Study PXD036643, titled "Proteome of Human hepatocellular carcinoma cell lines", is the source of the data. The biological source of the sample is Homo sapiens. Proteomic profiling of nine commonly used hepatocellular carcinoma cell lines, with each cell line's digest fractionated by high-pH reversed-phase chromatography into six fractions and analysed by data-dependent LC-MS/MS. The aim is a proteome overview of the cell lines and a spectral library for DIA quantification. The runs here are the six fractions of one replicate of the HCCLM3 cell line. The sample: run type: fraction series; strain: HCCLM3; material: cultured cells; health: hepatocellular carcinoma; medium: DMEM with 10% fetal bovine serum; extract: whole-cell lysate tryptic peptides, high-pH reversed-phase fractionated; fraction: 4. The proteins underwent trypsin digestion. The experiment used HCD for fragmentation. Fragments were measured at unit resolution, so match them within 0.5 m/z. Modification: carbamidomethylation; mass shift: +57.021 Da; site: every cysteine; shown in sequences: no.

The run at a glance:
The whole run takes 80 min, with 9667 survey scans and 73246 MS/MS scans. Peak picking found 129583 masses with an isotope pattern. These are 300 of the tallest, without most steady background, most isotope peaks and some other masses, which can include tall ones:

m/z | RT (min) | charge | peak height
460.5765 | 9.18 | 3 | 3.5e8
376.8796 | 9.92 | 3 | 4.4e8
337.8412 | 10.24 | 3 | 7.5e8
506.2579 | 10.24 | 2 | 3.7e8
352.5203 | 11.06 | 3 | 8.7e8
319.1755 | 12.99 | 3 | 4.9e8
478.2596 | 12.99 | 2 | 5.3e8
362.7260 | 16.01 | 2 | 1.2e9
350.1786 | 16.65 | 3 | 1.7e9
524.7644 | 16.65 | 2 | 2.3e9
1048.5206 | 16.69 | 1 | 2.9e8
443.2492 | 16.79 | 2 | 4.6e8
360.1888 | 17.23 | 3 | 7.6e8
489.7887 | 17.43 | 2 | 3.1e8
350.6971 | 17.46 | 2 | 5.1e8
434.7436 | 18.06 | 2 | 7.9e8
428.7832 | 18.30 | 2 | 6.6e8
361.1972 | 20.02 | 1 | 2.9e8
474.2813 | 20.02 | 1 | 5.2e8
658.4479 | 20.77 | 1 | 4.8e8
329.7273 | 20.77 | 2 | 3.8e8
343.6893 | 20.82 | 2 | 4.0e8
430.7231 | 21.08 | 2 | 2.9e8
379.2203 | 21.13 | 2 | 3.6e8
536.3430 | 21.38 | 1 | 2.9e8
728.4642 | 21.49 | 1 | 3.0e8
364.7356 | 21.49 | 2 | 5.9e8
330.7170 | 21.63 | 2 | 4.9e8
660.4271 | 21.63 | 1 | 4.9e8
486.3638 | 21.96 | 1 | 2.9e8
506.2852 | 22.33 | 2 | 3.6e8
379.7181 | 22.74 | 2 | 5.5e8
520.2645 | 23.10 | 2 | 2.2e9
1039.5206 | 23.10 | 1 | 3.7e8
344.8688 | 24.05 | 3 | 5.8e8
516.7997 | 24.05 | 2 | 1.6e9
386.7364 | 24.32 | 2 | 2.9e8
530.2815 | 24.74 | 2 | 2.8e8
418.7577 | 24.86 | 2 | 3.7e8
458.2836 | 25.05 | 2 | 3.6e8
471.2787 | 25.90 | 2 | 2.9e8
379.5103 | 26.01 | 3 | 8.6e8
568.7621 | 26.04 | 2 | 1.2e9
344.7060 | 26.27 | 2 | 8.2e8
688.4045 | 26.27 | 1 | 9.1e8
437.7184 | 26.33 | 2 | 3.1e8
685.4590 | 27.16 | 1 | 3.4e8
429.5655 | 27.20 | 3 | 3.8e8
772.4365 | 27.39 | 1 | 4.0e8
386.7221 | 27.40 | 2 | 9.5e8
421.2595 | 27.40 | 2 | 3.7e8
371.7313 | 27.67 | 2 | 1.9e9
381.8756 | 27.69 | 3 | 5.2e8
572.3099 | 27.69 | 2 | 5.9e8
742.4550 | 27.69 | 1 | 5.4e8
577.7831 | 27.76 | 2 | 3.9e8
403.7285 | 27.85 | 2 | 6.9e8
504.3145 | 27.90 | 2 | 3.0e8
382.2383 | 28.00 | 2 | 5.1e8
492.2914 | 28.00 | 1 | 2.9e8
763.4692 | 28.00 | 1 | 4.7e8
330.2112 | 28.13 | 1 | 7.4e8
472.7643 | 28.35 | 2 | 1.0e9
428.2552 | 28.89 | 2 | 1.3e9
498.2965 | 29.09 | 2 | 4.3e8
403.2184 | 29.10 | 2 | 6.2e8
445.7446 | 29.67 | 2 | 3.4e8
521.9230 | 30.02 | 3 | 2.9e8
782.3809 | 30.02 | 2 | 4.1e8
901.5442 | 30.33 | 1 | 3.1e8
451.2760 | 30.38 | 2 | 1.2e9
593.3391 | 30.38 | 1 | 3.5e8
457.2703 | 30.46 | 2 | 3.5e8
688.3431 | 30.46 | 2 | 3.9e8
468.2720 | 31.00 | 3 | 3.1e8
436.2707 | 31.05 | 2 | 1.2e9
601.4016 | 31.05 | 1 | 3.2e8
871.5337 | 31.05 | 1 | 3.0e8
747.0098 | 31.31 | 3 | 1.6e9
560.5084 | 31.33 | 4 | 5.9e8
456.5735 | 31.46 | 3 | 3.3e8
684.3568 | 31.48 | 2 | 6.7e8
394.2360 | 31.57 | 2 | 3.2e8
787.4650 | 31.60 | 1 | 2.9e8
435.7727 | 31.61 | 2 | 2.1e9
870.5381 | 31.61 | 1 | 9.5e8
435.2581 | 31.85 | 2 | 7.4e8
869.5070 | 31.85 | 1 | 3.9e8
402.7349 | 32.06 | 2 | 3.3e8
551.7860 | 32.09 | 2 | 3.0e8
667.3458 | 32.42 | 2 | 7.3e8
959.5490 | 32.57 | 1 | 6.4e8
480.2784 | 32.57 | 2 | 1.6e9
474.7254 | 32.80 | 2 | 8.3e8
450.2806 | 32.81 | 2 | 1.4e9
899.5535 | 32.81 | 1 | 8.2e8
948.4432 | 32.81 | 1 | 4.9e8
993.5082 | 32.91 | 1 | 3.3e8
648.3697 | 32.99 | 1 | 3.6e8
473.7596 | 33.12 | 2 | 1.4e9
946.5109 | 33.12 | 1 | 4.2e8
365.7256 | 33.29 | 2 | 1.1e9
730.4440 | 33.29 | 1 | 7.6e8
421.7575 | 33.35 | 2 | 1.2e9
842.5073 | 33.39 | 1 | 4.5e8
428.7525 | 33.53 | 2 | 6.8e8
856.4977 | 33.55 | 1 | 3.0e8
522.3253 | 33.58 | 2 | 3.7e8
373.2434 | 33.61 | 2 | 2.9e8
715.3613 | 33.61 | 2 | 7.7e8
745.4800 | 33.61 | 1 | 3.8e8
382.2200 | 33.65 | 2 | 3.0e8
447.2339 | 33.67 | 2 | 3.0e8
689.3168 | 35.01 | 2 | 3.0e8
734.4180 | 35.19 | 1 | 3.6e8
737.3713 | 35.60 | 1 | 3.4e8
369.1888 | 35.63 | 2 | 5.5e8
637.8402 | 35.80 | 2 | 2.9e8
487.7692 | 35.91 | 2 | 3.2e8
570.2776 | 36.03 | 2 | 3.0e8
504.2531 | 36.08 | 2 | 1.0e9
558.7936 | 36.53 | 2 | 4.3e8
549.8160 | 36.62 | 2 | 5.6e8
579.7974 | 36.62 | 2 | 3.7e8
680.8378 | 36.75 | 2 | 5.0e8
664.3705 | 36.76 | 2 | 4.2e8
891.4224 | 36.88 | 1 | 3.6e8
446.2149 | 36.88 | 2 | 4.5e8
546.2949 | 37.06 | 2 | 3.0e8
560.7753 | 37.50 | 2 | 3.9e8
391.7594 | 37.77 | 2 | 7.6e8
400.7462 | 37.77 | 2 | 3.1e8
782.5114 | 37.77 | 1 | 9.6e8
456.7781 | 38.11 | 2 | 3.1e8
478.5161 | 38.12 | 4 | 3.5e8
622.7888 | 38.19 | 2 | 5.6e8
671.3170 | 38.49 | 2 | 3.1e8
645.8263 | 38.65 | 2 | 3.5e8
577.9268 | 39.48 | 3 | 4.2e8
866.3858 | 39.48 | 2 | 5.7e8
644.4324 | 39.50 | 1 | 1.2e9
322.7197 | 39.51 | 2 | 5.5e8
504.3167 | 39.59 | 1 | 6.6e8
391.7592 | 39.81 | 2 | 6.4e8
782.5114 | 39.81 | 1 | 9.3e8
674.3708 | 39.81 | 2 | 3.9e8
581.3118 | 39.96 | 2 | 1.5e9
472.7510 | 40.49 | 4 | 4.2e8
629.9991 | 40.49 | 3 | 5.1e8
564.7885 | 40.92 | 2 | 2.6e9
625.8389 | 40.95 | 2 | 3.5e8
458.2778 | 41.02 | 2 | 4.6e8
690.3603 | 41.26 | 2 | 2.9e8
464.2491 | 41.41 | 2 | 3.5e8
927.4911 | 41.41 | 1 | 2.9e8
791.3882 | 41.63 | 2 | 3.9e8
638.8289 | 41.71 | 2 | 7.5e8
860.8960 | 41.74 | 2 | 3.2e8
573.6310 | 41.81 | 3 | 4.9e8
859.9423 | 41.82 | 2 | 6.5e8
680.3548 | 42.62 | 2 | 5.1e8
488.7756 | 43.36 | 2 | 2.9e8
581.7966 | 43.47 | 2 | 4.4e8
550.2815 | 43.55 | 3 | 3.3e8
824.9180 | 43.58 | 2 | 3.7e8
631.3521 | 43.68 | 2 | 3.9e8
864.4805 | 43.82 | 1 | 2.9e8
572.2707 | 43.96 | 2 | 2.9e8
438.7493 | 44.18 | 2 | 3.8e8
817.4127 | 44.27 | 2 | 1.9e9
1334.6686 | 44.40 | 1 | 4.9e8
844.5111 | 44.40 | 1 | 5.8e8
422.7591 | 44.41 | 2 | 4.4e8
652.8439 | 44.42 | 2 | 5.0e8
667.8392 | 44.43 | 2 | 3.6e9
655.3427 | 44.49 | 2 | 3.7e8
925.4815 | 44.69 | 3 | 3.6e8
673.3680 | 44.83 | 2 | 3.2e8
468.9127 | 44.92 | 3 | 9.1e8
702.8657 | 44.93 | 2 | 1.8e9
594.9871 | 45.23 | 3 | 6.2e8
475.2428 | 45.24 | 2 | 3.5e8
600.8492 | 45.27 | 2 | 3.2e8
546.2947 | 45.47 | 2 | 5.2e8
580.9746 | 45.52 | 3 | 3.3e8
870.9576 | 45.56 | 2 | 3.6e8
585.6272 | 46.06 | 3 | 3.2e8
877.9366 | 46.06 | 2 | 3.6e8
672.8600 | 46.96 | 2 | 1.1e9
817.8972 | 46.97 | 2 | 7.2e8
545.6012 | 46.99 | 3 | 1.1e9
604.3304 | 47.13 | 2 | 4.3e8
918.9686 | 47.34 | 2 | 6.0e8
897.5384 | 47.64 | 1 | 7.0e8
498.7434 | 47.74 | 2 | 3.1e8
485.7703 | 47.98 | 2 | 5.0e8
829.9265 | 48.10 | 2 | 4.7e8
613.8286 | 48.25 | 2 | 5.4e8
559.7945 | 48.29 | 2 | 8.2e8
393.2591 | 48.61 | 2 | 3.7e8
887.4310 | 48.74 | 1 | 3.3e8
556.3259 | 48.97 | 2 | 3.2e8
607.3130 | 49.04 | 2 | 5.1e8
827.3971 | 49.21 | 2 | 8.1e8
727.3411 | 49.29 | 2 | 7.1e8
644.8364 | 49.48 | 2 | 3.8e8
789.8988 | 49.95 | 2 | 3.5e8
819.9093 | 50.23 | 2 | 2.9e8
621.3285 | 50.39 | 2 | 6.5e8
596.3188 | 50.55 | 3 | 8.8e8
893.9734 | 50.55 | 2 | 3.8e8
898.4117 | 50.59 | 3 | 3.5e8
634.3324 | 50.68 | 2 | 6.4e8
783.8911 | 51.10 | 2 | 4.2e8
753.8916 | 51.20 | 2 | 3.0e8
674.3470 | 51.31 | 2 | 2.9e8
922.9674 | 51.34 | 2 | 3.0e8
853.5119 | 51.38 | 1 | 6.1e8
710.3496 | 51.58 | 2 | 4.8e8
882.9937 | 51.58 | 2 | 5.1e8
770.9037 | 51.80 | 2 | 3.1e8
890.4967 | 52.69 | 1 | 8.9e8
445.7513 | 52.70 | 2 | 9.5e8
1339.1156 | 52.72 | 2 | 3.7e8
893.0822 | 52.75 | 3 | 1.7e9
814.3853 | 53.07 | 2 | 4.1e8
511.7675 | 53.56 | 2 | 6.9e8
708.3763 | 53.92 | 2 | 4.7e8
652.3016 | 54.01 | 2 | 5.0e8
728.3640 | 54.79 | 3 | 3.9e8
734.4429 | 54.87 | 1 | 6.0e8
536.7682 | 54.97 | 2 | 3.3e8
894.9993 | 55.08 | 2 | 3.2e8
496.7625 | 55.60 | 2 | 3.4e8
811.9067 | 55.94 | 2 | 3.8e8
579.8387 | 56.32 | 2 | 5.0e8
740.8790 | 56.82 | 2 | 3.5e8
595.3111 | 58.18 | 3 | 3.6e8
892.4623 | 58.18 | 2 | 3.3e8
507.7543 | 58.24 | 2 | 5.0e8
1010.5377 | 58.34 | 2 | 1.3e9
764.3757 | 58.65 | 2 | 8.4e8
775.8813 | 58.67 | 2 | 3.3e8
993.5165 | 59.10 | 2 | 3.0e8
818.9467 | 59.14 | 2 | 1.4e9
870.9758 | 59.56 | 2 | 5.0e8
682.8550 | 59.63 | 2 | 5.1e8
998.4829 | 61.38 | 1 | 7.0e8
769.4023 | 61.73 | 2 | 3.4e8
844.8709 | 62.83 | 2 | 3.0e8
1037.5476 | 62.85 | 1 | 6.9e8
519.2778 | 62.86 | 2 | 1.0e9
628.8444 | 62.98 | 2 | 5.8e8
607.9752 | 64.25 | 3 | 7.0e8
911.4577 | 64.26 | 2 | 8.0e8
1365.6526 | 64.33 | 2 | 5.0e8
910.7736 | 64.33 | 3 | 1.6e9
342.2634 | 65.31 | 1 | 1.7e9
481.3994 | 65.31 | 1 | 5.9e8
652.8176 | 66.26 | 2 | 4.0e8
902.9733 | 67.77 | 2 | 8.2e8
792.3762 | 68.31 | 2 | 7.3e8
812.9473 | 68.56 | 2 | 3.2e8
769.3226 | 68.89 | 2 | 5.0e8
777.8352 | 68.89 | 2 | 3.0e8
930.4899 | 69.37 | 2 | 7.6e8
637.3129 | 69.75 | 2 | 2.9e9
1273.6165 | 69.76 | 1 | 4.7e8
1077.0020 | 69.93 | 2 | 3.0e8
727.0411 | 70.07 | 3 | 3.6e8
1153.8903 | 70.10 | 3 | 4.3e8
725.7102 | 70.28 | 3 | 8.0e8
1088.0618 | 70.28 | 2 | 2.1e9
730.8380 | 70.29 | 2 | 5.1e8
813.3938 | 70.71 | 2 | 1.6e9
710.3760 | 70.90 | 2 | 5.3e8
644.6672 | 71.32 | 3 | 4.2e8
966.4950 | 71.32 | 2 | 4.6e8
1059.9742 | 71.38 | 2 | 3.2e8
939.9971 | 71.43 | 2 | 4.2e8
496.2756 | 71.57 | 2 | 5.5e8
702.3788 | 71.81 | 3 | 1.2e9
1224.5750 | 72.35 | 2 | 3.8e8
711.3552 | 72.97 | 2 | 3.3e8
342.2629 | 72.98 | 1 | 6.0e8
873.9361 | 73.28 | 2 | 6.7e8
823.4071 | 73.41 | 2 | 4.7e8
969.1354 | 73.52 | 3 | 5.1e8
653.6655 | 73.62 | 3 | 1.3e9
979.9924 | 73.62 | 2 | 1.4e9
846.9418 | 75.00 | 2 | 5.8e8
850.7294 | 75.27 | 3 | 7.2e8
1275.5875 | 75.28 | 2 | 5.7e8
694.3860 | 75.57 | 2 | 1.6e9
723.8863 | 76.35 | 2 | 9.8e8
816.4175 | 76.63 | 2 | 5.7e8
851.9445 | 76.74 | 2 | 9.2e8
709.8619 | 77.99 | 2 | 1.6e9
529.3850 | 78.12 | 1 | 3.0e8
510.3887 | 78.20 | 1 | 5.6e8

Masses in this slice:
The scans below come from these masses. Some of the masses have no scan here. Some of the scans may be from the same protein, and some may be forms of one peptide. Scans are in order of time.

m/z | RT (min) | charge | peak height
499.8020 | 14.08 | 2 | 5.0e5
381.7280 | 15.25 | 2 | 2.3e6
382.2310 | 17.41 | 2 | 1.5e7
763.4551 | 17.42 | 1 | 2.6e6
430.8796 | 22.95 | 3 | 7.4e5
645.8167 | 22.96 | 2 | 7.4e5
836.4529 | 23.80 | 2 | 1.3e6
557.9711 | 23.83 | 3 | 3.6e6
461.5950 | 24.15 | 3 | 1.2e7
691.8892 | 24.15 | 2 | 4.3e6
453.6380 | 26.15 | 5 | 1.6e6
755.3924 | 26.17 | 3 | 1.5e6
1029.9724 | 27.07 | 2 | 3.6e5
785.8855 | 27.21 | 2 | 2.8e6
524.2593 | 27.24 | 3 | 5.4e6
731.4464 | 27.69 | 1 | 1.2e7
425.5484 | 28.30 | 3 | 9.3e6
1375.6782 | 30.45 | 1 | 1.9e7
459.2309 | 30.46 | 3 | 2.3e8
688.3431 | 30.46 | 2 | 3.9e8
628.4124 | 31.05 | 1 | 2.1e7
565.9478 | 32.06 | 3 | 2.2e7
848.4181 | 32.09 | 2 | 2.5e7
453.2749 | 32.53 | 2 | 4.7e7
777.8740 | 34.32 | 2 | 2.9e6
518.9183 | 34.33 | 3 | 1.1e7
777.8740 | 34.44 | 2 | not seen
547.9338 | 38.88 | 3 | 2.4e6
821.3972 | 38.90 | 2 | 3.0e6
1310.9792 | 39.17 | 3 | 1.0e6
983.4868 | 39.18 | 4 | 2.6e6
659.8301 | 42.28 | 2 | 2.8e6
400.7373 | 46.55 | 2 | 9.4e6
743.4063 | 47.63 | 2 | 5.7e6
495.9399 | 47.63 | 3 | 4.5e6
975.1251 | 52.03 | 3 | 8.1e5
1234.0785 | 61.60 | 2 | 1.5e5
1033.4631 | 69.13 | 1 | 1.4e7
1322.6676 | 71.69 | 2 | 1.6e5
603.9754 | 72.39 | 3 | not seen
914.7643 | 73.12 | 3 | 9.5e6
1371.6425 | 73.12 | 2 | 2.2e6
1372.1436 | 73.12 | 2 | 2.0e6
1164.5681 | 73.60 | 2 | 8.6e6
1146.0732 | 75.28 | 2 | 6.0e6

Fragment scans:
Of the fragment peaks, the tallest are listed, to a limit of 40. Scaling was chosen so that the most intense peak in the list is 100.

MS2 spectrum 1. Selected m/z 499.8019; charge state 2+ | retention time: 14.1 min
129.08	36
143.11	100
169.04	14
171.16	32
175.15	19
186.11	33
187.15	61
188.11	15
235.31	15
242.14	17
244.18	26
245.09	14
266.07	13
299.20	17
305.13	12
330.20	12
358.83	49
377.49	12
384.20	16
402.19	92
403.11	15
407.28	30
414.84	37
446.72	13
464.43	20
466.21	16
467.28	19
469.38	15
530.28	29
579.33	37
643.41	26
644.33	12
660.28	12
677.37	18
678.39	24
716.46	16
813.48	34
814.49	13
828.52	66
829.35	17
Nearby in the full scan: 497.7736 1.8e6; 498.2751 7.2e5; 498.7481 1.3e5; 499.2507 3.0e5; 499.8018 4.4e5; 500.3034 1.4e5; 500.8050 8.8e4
Annotation:
305.13  y3
402.19  y4
530.28  y5
643.41  y6
828.52  y8
414.84  y8++
464.43  y9++
171.16  b2
469.38  b5
299.20  b6++
129.08  y1-H2O
186.11  y2-H2O
187.15  y2-NH3
384.20  y4-H2O
579.33  b6-H2O
677.37  b7-NH3
143.11  a2
403.11  y4 M+1
644.33  y6 M+1
829.35  y8 M+1
Sequence: AVGQLKPTGK [0.99]
Source protein: Nestin (NES, P48681)

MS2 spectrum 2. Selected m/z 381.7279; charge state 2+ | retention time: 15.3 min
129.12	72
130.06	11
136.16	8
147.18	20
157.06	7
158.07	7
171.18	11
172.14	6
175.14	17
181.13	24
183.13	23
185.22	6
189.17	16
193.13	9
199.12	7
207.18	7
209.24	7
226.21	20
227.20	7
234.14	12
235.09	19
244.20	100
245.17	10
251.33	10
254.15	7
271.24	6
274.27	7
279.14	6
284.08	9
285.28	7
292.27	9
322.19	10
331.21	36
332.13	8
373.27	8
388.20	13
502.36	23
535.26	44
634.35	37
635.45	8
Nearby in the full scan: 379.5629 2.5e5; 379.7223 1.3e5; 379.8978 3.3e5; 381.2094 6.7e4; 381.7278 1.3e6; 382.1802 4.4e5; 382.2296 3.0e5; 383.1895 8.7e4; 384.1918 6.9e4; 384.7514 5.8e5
Annotation:
147.18  y1
244.20  y2
331.21  y3
535.26  y5
634.35  y6
129.12  y1-H2O
226.21  y2-H2O
502.36  b5-NH3
635.45  y6 M+1
Sequence: KVGFSPK [0.99]
Source protein: Eukaryotic peptide chain release factor GTP-binding subunit ERF3B (GSPT2, Q8IYD1)

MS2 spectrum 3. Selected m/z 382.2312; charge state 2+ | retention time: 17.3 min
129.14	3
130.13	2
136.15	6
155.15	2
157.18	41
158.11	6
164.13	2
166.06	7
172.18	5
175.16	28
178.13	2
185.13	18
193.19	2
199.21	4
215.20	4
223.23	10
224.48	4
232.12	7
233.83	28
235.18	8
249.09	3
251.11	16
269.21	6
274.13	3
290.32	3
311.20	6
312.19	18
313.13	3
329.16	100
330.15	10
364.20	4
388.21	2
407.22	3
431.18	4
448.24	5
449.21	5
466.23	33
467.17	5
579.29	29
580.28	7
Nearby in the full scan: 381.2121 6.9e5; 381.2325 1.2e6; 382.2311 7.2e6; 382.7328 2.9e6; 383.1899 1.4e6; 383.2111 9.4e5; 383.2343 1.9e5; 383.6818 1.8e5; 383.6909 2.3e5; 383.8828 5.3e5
Annotation:
175.16  y1
232.12  y2
329.16  y3
466.23  y4
233.83  y4++
579.29  y5
185.13  b2
215.20  y2-NH3
311.20  y3-H2O
312.19  y3-NH3
448.24  y4-H2O
157.18  a2
407.22  a4
467.17  y4 M+1
580.28  y5 M+1
Sequence: ALLHPGR [0.99]
Source protein: Multifunctional procollagen lysine hydroxylase and glycosyltransferase LH3 (PLOD3, O60568)

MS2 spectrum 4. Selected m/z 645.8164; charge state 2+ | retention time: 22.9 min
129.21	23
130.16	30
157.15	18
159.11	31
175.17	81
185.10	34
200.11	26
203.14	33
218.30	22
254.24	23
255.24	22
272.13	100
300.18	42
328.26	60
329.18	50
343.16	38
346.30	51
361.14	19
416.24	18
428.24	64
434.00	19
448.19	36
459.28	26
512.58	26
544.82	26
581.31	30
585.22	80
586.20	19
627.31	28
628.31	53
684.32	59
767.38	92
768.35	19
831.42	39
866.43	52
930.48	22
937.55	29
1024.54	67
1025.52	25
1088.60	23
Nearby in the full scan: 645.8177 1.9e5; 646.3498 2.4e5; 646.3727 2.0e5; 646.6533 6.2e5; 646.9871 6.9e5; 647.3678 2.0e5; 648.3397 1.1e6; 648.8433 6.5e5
Annotation:
448.19  y3
585.22  y4
684.32  y5
831.42  y6
416.24  y6++
930.48  y7
1088.60  y9
544.82  y9++
203.14  b2
361.14  b4
157.15  y1-H2O
185.10  b2-H2O
272.13  b3-H2O
175.17  y1 or a2
343.16  b4-H2O or y5++
586.20  y4 M+1
Sequence: TTSAVM[Oxidation]VHCLR [0.99]
Source protein: Liver carboxylesterase 1 (CES1, P23141)

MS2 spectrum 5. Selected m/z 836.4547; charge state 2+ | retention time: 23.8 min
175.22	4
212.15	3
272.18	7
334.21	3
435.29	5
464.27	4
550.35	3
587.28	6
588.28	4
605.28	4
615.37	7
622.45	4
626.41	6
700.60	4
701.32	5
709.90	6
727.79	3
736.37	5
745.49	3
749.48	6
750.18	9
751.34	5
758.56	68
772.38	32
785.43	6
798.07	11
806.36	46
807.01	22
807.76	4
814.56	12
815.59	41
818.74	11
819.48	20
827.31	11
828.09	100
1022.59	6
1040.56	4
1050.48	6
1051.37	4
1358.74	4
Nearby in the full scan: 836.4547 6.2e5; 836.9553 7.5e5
Annotation:
175.22  y1
272.18  y2
622.45  y5
758.56  y16++
615.37  b7
785.43  b9
1050.48  b12
605.28  y5-NH3
772.38  y7-H2O
1040.56  y10-NH3
587.28  a7
1022.59  a12
827.31  precursor-H2O++
1051.37  b12 M+1
Sequence: RGGGGTELGPPAPPRPR [0.90]
Source protein: 7SK snRNA methylphosphate capping enzyme (MEPCE, Q7L2J0)

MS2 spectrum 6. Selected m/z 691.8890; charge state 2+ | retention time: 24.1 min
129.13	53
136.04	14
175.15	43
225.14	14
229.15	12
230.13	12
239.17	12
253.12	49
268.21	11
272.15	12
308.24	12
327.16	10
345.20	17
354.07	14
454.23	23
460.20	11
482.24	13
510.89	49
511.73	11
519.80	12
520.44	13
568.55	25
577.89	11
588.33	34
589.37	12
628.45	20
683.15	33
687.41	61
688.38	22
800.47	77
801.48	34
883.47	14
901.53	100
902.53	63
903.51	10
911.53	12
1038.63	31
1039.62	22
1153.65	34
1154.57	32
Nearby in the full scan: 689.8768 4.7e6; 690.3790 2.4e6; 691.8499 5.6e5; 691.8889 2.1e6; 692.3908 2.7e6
Annotation:
175.15  y1
460.20  y4
588.33  y5
687.41  y6
800.47  y7
901.53  y8
1038.63  y9
519.80  y9++
1153.65  y10
230.13  b2
345.20  b3
482.24  b4
229.15  y2-NH3
883.47  y8-H2O
568.55  y10-H2O++
327.16  b3-H2O
454.23  a4
683.15  precursor-H2O++
589.37  y5 M+1
688.38  y6 M+1
801.48  y7 M+1
902.53  y8 M+1
1039.62  y9 M+1
Sequence: TKDHTLVQTIAR [0.99]
Source protein: Ribosomal RNA processing protein 1 homolog B (RRP1B, Q14684)

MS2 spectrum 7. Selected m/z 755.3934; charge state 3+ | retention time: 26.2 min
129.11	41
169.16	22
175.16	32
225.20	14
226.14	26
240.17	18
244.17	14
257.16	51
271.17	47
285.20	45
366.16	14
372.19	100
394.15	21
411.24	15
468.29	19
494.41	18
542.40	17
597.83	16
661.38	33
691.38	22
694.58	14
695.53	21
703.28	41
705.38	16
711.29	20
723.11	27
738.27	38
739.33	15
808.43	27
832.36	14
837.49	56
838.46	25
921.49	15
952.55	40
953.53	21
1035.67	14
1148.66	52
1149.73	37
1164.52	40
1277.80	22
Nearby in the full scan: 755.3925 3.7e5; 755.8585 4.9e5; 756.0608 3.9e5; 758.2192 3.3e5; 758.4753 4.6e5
Annotation:
175.16  y1
411.24  y3
837.49  y7
952.55  y8
1148.66  y10
703.28  y12++
285.20  b2
394.15  y3-NH3
366.16  b3-H2O
257.16  a2
832.36  a7
705.38  b6-H2O or b12-H2O++
838.46  y7 M+1
953.53  y8 M+1
1149.73  y10 M+1
Sequence: HFVDSHHQKPVN[Deamidated]AIIEHVR [0.95]
Source protein: Staphylococcal nuclease domain-containing protein 1 (SND1, Q7KZF4)

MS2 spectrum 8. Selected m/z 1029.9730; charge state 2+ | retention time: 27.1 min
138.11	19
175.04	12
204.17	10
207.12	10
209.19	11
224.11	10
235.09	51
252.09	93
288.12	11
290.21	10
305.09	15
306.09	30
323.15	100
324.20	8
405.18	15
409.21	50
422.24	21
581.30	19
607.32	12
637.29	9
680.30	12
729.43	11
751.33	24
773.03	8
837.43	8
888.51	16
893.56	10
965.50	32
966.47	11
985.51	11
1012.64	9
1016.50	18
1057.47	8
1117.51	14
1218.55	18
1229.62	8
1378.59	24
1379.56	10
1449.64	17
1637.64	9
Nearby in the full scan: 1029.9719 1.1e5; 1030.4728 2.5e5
Annotation:
175.04  y1
409.21  y3
581.30  y5
680.30  y6
751.33  y7
888.51  y8
1016.50  y10
1117.51  y11
1218.55  y12
1378.59  y13
1449.64  y14
1637.64  y16
252.09  b2
323.15  b3
422.24  b4
235.09  b2-NH3
305.09  b3-H2O
306.09  b3-NH3
405.18  b4-NH3
224.11  a2
Sequence: NHAVSTACTTGAHAVGDSFR [0.99]
Source protein: 3-oxoacyl-[acyl-carrier-protein] synthase, mitochondrial (OXSM, Q9NWU1)

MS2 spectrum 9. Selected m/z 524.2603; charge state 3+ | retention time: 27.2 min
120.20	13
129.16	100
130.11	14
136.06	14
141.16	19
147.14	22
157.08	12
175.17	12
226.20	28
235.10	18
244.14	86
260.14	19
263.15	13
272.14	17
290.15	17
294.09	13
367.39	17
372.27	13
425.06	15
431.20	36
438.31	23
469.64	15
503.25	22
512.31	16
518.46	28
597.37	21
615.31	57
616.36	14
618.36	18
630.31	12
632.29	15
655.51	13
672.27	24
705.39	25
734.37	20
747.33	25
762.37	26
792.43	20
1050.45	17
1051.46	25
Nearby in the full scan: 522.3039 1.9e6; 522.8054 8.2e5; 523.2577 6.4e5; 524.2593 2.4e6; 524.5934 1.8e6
Annotation:
147.14  y1
244.14  y2
372.27  y3
503.25  y4
618.36  y5
705.39  y6
792.43  y7
632.29  b5
129.16  y1-H2O
226.20  y2-H2O
431.20  b3-NH3
615.31  b5-NH3
762.37  b6-NH3
1050.45  b9-H2O
1051.46  b9-NH3
655.51  b11-H2O++
518.46  precursor-H2O+++
120.20  immonium F
136.06  immonium Y
616.36  b5-NH3 M+1
Sequence: QYRPSFSSDMKPK [0.99]
Source protein: Liver carboxylesterase 1 (CES1, P23141)

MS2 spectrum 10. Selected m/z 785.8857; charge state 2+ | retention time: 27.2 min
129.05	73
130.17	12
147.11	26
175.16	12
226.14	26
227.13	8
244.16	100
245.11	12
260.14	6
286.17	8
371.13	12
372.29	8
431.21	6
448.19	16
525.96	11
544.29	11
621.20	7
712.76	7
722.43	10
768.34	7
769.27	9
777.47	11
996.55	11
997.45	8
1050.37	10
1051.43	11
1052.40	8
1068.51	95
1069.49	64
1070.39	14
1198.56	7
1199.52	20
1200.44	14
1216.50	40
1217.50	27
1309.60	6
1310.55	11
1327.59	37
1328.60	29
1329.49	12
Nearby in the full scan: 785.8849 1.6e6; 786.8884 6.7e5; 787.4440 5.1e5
The same neutral mass as scan 9, in a different charge state and at about the same time. Shared peaks include that scan's y1, y2 and y3.
Annotation:
147.11  y1
244.16  y2
372.29  y3
448.19  b3
1068.51  b9
1199.52  b10
1327.59  b11
129.05  y1-H2O
226.14  y2-H2O
431.21  b3-NH3
1050.37  b9-H2O
1051.43  b9-NH3
1309.60  b11-H2O
1310.55  b11-NH3
1052.40  b9-NH3 M+1
1069.49  b9 M+1
1200.44  b10 M+1
1328.60  b11 M+1
Sequence: QYRPSFSSDMKPK [0.90]
Source protein: Liver carboxylesterase 1 (CES1, P23141)

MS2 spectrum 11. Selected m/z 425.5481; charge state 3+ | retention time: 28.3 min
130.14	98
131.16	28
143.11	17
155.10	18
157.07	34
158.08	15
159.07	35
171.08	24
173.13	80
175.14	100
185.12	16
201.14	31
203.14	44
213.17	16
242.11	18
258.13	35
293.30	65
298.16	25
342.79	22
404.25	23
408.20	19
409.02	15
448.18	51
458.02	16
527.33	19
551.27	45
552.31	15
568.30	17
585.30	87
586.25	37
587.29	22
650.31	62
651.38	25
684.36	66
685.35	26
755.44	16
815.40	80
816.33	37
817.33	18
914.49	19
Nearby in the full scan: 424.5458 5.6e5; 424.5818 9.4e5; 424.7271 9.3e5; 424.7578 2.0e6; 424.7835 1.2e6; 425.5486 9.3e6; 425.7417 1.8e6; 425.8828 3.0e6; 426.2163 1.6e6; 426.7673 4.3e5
Relative to scan 4, the neutral mass is about 16.00 Da lighter. Recurring here: that scan's b2, y3, y4 and y5. Moved by the same mass, divided by the ion's charge: that scan's y6 to 815.40, y6++ to 408.20, y7 to 914.49.
Annotation:
175.14  y1
448.18  y3
585.30  y4
293.30  y4++
684.36  y5
342.79  y5++
815.40  y6
408.20  y6++
914.49  y7
458.02  y7++
203.14  b2
157.07  y1-H2O
568.30  y4-NH3
185.12  b2-H2O
586.25  y4 M+1
685.35  y5 M+1
816.33  y6 M+1
Sequence: TTSAVMVHCLR [0.99]
Source protein: Liver carboxylesterase 1 (CES1, P23141)

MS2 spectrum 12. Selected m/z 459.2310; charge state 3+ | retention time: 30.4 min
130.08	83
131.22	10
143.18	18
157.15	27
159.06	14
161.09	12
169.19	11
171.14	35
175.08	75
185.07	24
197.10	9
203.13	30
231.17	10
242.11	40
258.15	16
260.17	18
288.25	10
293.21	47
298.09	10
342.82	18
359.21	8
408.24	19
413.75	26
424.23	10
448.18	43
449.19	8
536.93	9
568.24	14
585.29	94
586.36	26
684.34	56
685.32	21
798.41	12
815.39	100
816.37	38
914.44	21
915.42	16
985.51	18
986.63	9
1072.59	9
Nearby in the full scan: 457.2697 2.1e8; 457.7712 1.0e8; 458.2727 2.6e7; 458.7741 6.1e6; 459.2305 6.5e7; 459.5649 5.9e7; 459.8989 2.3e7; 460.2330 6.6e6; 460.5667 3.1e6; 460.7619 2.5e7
Relative to scan 11, this peptide measures about 101.05 Da heavier. The peaks in common include scan 11's y3, y4, y4++, y5, y5++, y6, y6++ and y7.
Annotation:
175.08  y1
288.25  y2
448.18  y3
585.29  y4
293.21  y4++
684.34  y5
342.82  y5++
815.39  y6
408.24  y6++
914.44  y7
985.51  y8
1072.59  y9
536.93  y9++
203.13  b2
157.15  y1-H2O
568.24  y4-NH3
798.41  y6-NH3
185.07  b2-H2O
449.19  y3 M+1
586.36  y4 M+1
685.32  y5 M+1
816.37  y6 M+1
915.42  y7 M+1
986.63  y8 M+1
Sequence: TTTSAVMVHCLR [0.99]
Source protein: Liver carboxylesterase 1 (CES1, P23141)

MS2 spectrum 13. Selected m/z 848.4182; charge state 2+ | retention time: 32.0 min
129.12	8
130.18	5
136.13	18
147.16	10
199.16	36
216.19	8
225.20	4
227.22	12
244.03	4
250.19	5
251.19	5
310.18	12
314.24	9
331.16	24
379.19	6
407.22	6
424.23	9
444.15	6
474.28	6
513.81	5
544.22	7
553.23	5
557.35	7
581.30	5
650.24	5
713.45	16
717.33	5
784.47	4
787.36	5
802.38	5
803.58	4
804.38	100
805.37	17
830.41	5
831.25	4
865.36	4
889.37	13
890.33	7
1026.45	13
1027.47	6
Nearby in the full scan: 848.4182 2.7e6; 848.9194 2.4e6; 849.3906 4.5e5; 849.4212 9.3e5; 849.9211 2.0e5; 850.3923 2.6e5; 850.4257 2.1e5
Annotation:
147.16  y1
310.18  y2
802.38  y6
889.37  y7
1026.45  y8
513.81  y8++
227.22  b2
314.24  b3
557.35  b5
129.12  y1-H2O
407.22  y3-NH3
784.47  y6-H2O
199.16  a2
424.23  y3 or b4-H2O
136.13  immonium Y
890.33  y7 M+1
1027.47  y8 M+1
Sequence: LISQDIHSNTYNYK [0.99]
Source protein: 60S ribosomal export protein NMD3 (NMD3, Q96D46)

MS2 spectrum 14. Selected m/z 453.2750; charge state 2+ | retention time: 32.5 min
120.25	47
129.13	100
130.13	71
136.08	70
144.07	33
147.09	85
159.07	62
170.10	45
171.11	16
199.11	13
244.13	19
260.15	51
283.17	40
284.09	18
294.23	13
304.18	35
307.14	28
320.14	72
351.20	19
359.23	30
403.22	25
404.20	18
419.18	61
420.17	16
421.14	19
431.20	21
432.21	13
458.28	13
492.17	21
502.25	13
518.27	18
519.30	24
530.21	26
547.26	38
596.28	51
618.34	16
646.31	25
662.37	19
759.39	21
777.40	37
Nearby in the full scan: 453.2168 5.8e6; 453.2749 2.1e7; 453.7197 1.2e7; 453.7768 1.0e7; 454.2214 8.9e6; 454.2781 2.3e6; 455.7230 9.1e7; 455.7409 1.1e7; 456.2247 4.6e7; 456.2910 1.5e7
Annotation:
147.09  y1
260.15  y2
777.40  y6
421.14  b3
518.27  b4
646.31  b5
759.39  b6
129.13  y1-H2O
403.22  b3-H2O
618.34  a5
136.08  immonium Y
Sequence: KYEPKLK [0.70] or KVMRMLK [0.05] or other [0.25]
Different peptides fit this precursor.

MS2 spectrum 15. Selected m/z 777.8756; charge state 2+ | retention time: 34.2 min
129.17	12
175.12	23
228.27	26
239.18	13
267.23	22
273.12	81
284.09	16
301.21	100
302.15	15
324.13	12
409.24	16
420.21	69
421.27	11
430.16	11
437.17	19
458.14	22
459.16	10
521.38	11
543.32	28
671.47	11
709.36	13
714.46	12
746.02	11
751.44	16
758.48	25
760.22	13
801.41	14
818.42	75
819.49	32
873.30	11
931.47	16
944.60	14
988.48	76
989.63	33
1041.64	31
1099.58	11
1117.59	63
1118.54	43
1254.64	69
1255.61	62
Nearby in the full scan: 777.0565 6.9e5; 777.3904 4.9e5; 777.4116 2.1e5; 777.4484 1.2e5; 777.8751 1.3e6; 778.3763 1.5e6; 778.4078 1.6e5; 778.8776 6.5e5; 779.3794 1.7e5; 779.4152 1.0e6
Annotation:
175.12  y1
818.42  y7
931.47  y8
988.48  y9
1117.59  y10
1254.64  y11
301.21  b2
801.41  y7-NH3
1099.58  y10-H2O
284.09  b2-NH3
420.21  b3-H2O
273.12  a2
709.36  y12++ or a6
421.27  b3-H2O M+1
819.49  y7 M+1
989.63  y9 M+1
1118.54  y10 M+1
1255.61  y11 M+1
Sequence: HYHEGLPTTWGTR [0.99]
Source protein: Multifunctional procollagen lysine hydroxylase and glycosyltransferase LH3 (PLOD3, O60568)

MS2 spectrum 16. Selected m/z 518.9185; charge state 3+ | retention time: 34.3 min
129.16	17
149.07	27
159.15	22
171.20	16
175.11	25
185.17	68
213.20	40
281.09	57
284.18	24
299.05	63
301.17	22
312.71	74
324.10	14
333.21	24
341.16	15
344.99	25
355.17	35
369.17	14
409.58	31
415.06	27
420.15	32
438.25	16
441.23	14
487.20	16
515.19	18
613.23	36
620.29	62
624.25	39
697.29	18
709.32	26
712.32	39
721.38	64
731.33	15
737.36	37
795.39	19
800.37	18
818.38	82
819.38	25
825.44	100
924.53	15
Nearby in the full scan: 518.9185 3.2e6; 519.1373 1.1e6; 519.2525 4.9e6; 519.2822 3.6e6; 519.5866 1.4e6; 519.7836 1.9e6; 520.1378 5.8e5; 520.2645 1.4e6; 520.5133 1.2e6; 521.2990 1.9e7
Same neutral mass as scan 15, at another charge and at about the same time. Shared peaks include that scan's b2, y1 and y7.
Annotation:
175.11  y1
333.21  y3
620.29  y5
721.38  y6
818.38  y7
409.58  y7++
709.32  y12++
301.17  b2
438.25  b3
284.18  b4++
624.25  b5
737.36  b6
369.17  b6++
800.37  y7-H2O
420.15  b3-H2O
312.71  b5++ or b8+++
159.15  immonium W
819.38  y7 M+1
Sequence: HYHEGLPTTWGTR [0.99]
Source protein: Multifunctional procollagen lysine hydroxylase and glycosyltransferase LH3 (PLOD3, O60568)

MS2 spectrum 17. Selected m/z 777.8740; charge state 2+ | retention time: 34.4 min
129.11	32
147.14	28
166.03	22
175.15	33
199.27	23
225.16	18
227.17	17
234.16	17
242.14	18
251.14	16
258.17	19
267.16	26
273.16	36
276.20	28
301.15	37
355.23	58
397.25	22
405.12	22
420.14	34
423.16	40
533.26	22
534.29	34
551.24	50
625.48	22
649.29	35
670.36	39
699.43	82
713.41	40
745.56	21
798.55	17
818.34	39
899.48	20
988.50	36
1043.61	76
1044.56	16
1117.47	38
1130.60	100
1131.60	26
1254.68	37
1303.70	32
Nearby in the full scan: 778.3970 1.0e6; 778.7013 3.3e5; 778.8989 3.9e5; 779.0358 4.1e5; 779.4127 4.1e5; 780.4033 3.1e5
The same neutral mass as scan 16, in a different charge state and at about the same time. Shared peaks include that scan's b2, y1 and y7.
Annotation:
175.15  y1
276.20  y2
818.34  y7
988.50  y9
1117.47  y10
1254.68  y11
301.15  b2
258.17  y2-H2O
420.14  b3-H2O
273.16  a2
Sequence: HYHEGLPTTWGTR [0.99]
Source protein: Multifunctional procollagen lysine hydroxylase and glycosyltransferase LH3 (PLOD3, O60568)

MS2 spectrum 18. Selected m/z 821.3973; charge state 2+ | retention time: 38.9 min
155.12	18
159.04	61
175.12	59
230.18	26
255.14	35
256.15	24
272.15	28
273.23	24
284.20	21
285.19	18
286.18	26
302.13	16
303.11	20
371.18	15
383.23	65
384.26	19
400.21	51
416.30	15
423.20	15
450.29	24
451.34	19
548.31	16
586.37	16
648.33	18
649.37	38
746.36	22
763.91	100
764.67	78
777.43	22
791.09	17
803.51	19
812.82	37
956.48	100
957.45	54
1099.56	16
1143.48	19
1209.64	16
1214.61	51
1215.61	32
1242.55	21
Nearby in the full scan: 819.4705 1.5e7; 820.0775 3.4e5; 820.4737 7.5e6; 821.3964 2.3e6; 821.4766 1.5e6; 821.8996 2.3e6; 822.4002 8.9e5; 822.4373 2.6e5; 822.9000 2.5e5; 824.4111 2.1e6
Annotation:
175.12  y1
303.11  y3
400.21  y4
586.37  y6
746.36  y7
956.48  y9
763.91  y13++
230.18  b2
416.30  b3
1143.48  b9
1242.55  b10
286.18  y3-NH3
383.23  y4-NH3
1209.64  y11-NH3
812.82  precursor-H2O++
159.04  immonium W
384.26  y4-NH3 M+1
957.45  y9 M+1
Sequence: DNWNRPICSVPGAR [0.99]
Source protein: Serine palmitoyltransferase 2 (SPTLC2, O15270)

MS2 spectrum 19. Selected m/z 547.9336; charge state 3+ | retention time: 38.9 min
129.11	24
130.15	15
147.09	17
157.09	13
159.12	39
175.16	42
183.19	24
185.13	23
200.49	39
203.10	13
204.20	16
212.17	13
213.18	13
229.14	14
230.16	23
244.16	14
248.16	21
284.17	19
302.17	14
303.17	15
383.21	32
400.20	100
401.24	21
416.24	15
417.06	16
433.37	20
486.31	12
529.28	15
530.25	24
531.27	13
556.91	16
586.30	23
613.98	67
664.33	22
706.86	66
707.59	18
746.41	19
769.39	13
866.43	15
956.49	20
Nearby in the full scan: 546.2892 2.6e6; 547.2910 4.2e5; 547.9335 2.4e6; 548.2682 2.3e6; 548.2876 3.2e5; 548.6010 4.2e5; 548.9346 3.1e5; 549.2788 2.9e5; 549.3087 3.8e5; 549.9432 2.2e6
The same neutral mass as scan 18, at another charge and at about the same time. Recurring here: that scan's b2, b3, y1, y3, y4, y6, y7 and y9.
Annotation:
175.16  y1
303.17  y3
400.20  y4
586.30  y6
746.41  y7
956.49  y9
556.91  y10++
613.98  y11++
706.86  y12++
230.16  b2
416.24  b3
530.25  b4
157.09  y1-H2O
229.14  y2-NH3
212.17  b2-H2O
213.18  b2-NH3
383.21  y4-NH3 or b6-H2O++
159.12  immonium W
401.24  y4 M+1
Sequence: DNWNRPICSVPGAR [0.99]
Source protein: Serine palmitoyltransferase 2 (SPTLC2, O15270)

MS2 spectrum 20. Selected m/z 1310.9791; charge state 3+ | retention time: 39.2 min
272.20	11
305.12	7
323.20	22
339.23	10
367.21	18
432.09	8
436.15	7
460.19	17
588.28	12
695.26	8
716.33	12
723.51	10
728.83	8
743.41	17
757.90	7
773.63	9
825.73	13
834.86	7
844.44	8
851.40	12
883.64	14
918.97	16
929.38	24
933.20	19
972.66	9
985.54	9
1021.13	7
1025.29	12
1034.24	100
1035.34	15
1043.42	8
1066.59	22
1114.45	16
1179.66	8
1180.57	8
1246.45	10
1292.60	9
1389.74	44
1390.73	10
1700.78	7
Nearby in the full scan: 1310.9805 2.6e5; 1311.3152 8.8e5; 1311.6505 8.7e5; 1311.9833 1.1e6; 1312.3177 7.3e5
Annotation:
272.20  y2
743.41  y7
929.38  y9
1066.59  y10
1179.66  y11
1292.60  y12
1389.74  y13
695.26  y13++
1700.78  y16
985.54  y19++
1034.24  y20++
323.20  b3
460.19  b4
588.28  b5
716.33  b6
844.44  b7
1043.42  b9
1114.45  b10
834.86  b16++
883.64  b17++
933.20  b18++
1025.29  y20-H2O++
305.12  b3-H2O
972.66  b19-H2O++
1021.13  b20-H2O++
1390.73  y13 M+1
Sequence: GQHHQQQQAAGGSESHPVPPTAPLTPLLHGEGASQQPR [0.99]
Source protein: 7SK snRNA methylphosphate capping enzyme (MEPCE, Q7L2J0)

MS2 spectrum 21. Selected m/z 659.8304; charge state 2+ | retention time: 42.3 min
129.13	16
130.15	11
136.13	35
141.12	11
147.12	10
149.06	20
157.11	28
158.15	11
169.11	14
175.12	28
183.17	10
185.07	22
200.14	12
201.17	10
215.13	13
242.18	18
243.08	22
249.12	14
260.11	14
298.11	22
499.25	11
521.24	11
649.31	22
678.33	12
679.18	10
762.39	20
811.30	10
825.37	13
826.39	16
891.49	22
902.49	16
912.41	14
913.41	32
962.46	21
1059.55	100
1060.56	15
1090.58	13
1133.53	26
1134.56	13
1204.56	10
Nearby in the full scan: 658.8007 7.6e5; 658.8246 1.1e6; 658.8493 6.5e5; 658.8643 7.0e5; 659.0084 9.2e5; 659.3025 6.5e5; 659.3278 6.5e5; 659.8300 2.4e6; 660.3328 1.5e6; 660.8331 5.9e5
Annotation:
175.12  y1
521.24  y4
649.31  y5
762.39  y6
891.49  y7
962.46  y8
1059.55  y9
260.11  b2
157.11  y1-H2O
242.18  b2-H2O
243.08  b2-NH3
1060.56  y9 M+1
Sequence: MQPAEIQFAQR [0.99]
Source protein: Ribosomal RNA processing protein 1 homolog B (RRP1B, Q14684)

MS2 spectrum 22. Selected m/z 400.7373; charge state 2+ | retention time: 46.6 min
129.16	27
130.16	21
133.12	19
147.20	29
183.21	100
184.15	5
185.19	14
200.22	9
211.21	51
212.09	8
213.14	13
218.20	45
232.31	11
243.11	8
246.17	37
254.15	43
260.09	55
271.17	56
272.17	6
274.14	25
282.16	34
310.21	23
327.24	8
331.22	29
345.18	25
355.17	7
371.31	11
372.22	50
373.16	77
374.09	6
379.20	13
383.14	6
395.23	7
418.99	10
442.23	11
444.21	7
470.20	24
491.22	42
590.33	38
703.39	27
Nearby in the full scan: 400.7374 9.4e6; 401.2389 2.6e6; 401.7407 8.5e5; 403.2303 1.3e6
Annotation:
147.20  y1
331.22  y3
271.17  y5++
373.16  b3
470.20  b4
129.16  y1-H2O
243.11  y2-NH3
355.17  b3-H2O
345.18  a3
442.23  a4
260.09  b2 or y2
374.09  b3 M+1
Sequence: VCIPALK [0.70] or VCIPLAK [0.10] or other [0.20]
The order of two neighbouring residues is in doubt.
Source protein: Isoform 2 of B-cell receptor-associated protein 29 (BCAP29, Q9UHQ4-2), if the peptide is right

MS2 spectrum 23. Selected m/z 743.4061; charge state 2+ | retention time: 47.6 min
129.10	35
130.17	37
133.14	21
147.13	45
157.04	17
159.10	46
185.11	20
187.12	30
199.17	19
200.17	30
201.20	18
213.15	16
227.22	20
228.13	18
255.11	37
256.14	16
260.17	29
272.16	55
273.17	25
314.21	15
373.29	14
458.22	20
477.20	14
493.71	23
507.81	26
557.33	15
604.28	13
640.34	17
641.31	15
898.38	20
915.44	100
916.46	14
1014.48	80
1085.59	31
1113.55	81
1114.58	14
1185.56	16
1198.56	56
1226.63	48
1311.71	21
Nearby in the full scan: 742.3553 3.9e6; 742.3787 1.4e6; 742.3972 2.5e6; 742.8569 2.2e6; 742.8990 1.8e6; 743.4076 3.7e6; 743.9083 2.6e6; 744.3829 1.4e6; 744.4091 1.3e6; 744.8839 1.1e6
Annotation:
147.13  y1
260.17  y2
373.29  y3
604.28  b5
915.44  b8
458.22  b8++
1014.48  b9
507.81  b9++
1113.55  b10
557.33  b10++
1226.63  b11
129.10  y1-H2O
898.38  b8-NH3
1311.71  a12
916.46  b8 M+1
1114.58  b10 M+1
Sequence: MNSDRVPDVVLIK [0.98]
Source protein: 60S ribosomal export protein NMD3 (NMD3, Q96D46)

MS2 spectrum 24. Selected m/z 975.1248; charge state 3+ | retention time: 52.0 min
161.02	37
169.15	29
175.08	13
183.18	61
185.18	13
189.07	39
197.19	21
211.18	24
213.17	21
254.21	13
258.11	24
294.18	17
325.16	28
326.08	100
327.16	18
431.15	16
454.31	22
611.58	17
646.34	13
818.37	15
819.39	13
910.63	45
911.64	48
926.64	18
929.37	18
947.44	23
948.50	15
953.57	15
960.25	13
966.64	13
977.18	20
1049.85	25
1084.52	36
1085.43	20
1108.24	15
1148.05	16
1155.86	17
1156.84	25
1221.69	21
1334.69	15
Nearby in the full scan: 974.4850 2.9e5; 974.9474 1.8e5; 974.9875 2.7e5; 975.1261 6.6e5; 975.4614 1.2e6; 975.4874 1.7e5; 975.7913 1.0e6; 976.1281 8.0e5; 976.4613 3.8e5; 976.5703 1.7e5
Annotation:
294.18  y2
431.15  y3
646.34  y5
818.37  y7
947.44  y8
1084.52  y9
1221.69  y10
611.58  y10++
1334.69  y11
1155.86  y20++
189.07  b2
926.64  b25+++
911.64  b17-H2O++
161.02  a2
929.37  y16++ or y8-H2O
948.50  y8 M+1
1085.43  y9 M+1
Sequence: GMVPLDPVQESSSFDLHHEATQSHFK [0.90]
Source protein: Zinc finger protein with KRAB and SCAN domains 1 (ZKSCAN1, P17029)

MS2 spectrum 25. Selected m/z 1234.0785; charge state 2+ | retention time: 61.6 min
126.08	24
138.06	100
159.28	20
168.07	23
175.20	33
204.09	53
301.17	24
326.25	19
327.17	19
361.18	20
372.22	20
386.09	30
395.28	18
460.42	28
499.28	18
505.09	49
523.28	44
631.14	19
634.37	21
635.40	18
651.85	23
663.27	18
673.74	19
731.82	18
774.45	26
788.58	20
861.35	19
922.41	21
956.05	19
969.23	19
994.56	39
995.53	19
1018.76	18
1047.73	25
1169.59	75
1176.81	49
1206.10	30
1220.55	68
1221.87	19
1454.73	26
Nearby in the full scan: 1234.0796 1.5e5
Annotation:
175.20  y1
361.18  y3
460.42  y4
774.45  y7
994.56  y9
1220.55  y11
1454.73  y13
1169.59  y21++
386.09  b4
523.28  b5
634.37  b6-H2O
Sequence: EANAHEFITSFPEGYNTVVGER [0.99]
Source protein: Mitochondrial potassium channel ATP-binding subunit (ABCB8, Q9NUT2)

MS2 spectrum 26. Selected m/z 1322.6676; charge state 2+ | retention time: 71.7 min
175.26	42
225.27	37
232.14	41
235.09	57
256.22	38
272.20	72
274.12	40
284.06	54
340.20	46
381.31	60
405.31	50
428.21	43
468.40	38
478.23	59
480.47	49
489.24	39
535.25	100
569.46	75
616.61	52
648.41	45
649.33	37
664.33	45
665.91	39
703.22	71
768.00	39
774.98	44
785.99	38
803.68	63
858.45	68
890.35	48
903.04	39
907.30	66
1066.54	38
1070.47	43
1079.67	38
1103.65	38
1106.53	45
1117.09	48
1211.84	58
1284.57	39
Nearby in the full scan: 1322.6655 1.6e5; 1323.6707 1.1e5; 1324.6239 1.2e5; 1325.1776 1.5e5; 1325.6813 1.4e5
Annotation:
616.61  y6
480.47  b5
1079.67  b11
Sequence: VPADPVLQDSGVDLDSFSVSPASTLK [0.60] or other [0.40]
Source protein: Centrosomal protein of 68 kDa (CEP68, Q76N32), if the peptide is right

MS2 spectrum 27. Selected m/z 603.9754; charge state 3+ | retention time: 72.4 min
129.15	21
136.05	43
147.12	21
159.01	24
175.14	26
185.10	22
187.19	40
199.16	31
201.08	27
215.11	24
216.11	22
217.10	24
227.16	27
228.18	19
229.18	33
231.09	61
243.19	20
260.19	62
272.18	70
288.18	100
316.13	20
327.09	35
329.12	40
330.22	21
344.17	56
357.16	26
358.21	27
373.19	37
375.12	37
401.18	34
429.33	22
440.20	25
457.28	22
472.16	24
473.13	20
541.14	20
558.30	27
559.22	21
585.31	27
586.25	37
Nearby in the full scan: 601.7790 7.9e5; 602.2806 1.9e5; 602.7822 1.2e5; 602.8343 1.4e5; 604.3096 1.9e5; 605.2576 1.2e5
Annotation:
175.14  y1
272.18  y2
541.14  y5
260.19  b2
375.12  b3
357.16  b3-H2O
472.16  b4-H2O
Sequence: CVDDAAIVLGALAGPDPR [0.75] or other [0.25]
Source protein: Glutamyl-tRNA(Gln) amidotransferase subunit A, mitochondrial (QRSL1, Q9H0R6), if the peptide is right

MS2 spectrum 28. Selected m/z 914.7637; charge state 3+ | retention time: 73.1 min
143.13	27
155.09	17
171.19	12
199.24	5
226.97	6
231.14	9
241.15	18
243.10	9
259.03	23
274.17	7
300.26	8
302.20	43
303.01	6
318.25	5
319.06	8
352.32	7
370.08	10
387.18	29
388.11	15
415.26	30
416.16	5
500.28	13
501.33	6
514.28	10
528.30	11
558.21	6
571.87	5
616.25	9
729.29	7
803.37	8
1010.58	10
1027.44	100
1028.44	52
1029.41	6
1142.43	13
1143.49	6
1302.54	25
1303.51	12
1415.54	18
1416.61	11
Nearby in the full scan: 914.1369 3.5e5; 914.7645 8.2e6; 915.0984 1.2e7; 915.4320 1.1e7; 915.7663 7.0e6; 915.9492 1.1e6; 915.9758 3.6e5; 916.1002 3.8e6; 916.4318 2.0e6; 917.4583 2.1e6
Annotation:
319.06  y3
616.25  y5
729.29  y6
1027.44  y9
514.28  y9++
1142.43  y10
571.87  y10++
1302.54  y11
1415.54  y12
171.19  b2
300.26  b3
558.21  b5
1010.58  b9
302.20  y3-NH3
143.13  a2
1028.44  y9 M+1
1143.49  y10 M+1
1303.51  y11 M+1
1416.61  y12 M+1
Sequence: GIEEEEILPGFILCDPSNLCHSGR [0.99]
Source protein: Eukaryotic peptide chain release factor GTP-binding subunit ERF3B (GSPT2, Q8IYD1)

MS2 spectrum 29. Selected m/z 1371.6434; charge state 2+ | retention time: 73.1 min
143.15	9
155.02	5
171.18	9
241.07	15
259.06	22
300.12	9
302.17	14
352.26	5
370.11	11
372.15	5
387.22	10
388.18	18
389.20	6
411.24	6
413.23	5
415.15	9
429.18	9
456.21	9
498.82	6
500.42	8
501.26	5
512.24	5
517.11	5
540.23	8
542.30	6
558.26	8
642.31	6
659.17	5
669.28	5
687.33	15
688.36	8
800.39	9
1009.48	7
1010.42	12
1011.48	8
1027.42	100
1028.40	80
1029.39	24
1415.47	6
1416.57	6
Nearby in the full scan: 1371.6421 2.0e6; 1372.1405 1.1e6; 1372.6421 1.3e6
Same neutral mass as scan 28, in a different charge state and at about the same time. Recurring here: scan 28's b2, b3, b5, y9 and y12.
Annotation:
456.21  y4
1027.42  y9
1415.47  y12
171.18  b2
300.12  b3
429.18  b4
558.26  b5
687.33  b6
800.39  b7
302.17  y3-NH3
1009.48  y9-H2O
411.24  b4-H2O
540.23  b5-H2O
669.28  b6-H2O
143.15  a2
659.17  a6
1010.42  b9 or y9-NH3
688.36  b6 M+1
1028.40  y9 M+1
1416.57  y12 M+1
Sequence: GIEEEEILPGFILCDPSNLCHSGR [0.90]
Source protein: Eukaryotic peptide chain release factor GTP-binding subunit ERF3B (GSPT2, Q8IYD1)

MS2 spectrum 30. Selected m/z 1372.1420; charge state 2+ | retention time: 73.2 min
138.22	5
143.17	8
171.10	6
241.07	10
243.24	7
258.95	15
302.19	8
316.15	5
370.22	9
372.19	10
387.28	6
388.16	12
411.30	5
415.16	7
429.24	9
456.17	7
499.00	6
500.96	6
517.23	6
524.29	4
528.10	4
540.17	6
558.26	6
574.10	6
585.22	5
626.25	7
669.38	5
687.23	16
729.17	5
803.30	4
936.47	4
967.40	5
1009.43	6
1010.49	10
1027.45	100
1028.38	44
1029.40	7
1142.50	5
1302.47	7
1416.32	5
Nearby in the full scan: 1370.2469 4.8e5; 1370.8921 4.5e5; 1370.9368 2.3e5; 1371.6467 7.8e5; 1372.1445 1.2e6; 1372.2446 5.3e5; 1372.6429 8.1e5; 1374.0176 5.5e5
Annotation:
456.17  y4
1027.45  y9
1142.50  y10
1302.47  y11
171.10  b2
429.24  b4
558.26  b5
687.23  b6
1010.49  b9
302.19  y3-NH3
1009.43  y9-H2O
411.30  b4-H2O
540.17  b5-H2O
669.38  b6-H2O
143.17  a2
1028.38  y9 M+1
Sequence: GIEEEEILPGFILCDPSNLCHSGR selected as M+1 [0.90]
Source protein: Eukaryotic peptide chain release factor GTP-binding subunit ERF3B (GSPT2, Q8IYD1)

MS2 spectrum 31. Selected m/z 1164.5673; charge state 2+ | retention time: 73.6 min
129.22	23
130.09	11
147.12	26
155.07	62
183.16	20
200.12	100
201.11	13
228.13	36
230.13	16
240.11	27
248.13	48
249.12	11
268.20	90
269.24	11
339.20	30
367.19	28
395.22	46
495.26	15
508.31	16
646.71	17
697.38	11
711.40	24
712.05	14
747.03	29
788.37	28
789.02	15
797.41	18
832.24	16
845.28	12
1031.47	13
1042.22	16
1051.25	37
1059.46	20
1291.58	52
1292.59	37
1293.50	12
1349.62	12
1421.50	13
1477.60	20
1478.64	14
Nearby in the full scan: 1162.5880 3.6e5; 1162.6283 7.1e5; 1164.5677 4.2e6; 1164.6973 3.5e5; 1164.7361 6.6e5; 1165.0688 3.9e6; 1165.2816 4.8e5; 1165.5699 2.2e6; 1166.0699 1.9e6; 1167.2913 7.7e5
Annotation:
147.12  y1
248.13  y2
395.22  y3
508.31  y4
1477.60  y13
1051.25  y19++
228.13  b2
495.26  b5
1059.46  b10
230.13  y2-H2O
1042.22  y19-H2O++
200.12  a2
1031.47  a10
1478.64  y13 M+1
Sequence: NLPGLVQEGEPFSEEATLFTK + a sodium ion in place of a proton (+21.982 Da) (site open) [0.40] or other [0.60]
Source protein: Staphylococcal nuclease domain-containing protein 1 (SND1, Q7KZF4), if the peptide is right

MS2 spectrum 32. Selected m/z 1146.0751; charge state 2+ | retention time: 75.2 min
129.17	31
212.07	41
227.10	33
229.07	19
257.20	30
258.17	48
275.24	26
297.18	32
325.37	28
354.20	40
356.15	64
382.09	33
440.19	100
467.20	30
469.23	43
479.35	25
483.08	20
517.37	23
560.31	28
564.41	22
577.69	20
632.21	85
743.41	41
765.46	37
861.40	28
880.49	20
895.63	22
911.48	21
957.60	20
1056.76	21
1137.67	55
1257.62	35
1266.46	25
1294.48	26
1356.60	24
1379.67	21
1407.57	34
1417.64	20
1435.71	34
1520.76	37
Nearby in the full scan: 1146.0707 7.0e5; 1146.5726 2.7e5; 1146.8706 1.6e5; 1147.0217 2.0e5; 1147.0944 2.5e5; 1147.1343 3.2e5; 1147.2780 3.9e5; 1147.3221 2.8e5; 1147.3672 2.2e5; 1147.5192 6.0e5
Annotation:
275.24  y2
517.37  y4
743.41  y6
1257.62  y10
1356.60  y11
325.37  b4
382.09  b5
1435.71  b14
129.17  y1-H2O
257.20  y2-H2O
258.17  y2-NH3
1417.64  b14-H2O
297.18  a4
354.20  a5
467.20  a6
Sequence: LGPGGLDPVEVYESLPEELQK and a sodium ion in place of a proton (+21.982 Da), position not fixed by the fragments [0.40] or other [0.60]
Source protein: Hsp90 co-chaperone Cdc37 (CDC37, Q16543), if the peptide is right

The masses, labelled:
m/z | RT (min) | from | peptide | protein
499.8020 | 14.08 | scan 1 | AVGQLKPTGK | NES
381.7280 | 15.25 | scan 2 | KVGFSPK | GSPT2
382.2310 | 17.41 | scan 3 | ALLHPGR | PLOD3
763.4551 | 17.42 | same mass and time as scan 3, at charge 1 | ALLHPGR | PLOD3
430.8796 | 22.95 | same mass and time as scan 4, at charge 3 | TTSAVM[Oxidation]VHCLR | CES1
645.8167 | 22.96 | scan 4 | TTSAVM[Oxidation]VHCLR | CES1
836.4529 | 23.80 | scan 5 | RGGGGTELGPPAPPRPR | MEPCE
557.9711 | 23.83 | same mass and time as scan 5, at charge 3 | RGGGGTELGPPAPPRPR | MEPCE
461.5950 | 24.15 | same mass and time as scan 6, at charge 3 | TKDHTLVQTIAR | RRP1B
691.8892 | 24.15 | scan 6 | TKDHTLVQTIAR | RRP1B
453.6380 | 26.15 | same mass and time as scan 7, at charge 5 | HFVDSHHQKPVN[Deamidated]AIIEHVR | SND1
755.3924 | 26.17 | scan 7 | HFVDSHHQKPVN[Deamidated]AIIEHVR | SND1
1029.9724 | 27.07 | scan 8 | NHAVSTACTTGAHAVGDSFR | OXSM
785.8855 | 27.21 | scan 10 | QYRPSFSSDMKPK | CES1
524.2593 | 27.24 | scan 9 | QYRPSFSSDMKPK | CES1
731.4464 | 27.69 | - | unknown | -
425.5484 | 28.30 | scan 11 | TTSAVMVHCLR | CES1
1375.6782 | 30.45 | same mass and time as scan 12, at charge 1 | TTTSAVMVHCLR | CES1
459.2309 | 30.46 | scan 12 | TTTSAVMVHCLR | CES1
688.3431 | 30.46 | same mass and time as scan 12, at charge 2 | TTTSAVMVHCLR | CES1
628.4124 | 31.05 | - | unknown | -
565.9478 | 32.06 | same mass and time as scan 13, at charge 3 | LISQDIHSNTYNYK | NMD3
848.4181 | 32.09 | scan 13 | LISQDIHSNTYNYK | NMD3
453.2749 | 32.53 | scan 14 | KYEPKLK (uncertain) | -
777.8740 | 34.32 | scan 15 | HYHEGLPTTWGTR | PLOD3
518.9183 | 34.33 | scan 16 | HYHEGLPTTWGTR | PLOD3
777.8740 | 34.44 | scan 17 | HYHEGLPTTWGTR | PLOD3
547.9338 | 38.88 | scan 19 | DNWNRPICSVPGAR | SPTLC2
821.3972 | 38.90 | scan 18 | DNWNRPICSVPGAR | SPTLC2
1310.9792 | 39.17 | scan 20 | GQHHQQQQAAGGSESHPVPPTAPLTPLLHGEGASQQPR | MEPCE
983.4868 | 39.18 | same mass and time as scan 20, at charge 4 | GQHHQQQQAAGGSESHPVPPTAPLTPLLHGEGASQQPR | MEPCE
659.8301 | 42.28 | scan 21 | MQPAEIQFAQR | RRP1B
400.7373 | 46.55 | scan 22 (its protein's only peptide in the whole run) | VCIPALK (uncertain) | BCAP29, if the peptide is right (rests on one peptide)
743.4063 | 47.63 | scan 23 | MNSDRVPDVVLIK | NMD3
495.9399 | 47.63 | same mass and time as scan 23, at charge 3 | MNSDRVPDVVLIK | NMD3
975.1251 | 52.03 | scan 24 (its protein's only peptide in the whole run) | GMVPLDPVQESSSFDLHHEATQSHFK | ZKSCAN1 (rests on one peptide)
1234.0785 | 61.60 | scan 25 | EANAHEFITSFPEGYNTVVGER | ABCB8
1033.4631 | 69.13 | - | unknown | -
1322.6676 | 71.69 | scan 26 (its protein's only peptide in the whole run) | VPADPVLQDSGVDLDSFSVSPASTLK (uncertain) | CEP68, if the peptide is right (rests on one peptide)
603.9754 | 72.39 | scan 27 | CVDDAAIVLGALAGPDPR (uncertain) | QRSL1, if the peptide is right
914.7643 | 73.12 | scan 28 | GIEEEEILPGFILCDPSNLCHSGR | GSPT2
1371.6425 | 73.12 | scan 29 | GIEEEEILPGFILCDPSNLCHSGR | GSPT2
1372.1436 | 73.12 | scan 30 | GIEEEEILPGFILCDPSNLCHSGR selected as M+1 | GSPT2
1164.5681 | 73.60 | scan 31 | NLPGLVQEGEPFSEEATLFTK with a sodium ion in place of a proton (+21.982 Da); the site is not settled (only a guess) | SND1, if the peptide is right
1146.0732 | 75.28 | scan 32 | LGPGGLDPVEVYESLPEELQK plus a sodium ion in place of a proton (+21.982 Da), site not determined (only a guess) | CDC37, if the peptide is right

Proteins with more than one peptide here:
- Scans 2, 28, 29 and 30: 2 peptides of Eukaryotic peptide chain release factor GTP-binding subunit ERF3B (GSPT2, Q8IYD1). These scans cover residues 376-382 and 497-520 of its 628 residues.
- Scans 3, 15, 16 and 17: 2 peptides of Multifunctional procollagen lysine hydroxylase and glycosyltransferase LH3 (PLOD3, O60568). These scans cover residues 708-714 and 717-729 of its 738 residues.
- Scans 4, 9, 10, 11 and 12: 3 peptides of Liver carboxylesterase 1 (CES1, P23141). These scans cover residues 276-287 and 450-462 of its 567 residues.
- Scans 5 and 20: 2 peptides of 7SK snRNA methylphosphate capping enzyme (MEPCE, Q7L2J0). These scans cover residues 117-133 and 267-304 of its 689 residues.
- Scans 6 and 21: 2 peptides of Ribosomal RNA processing protein 1 homolog B (RRP1B, Q14684). These scans cover residues 5-15 and 203-214 of its 758 residues.
- Scans 13 and 23: 2 peptides of 60S ribosomal export protein NMD3 (NMD3, Q96D46). These scans cover residues 226-239 and 393-405 of its 503 residues.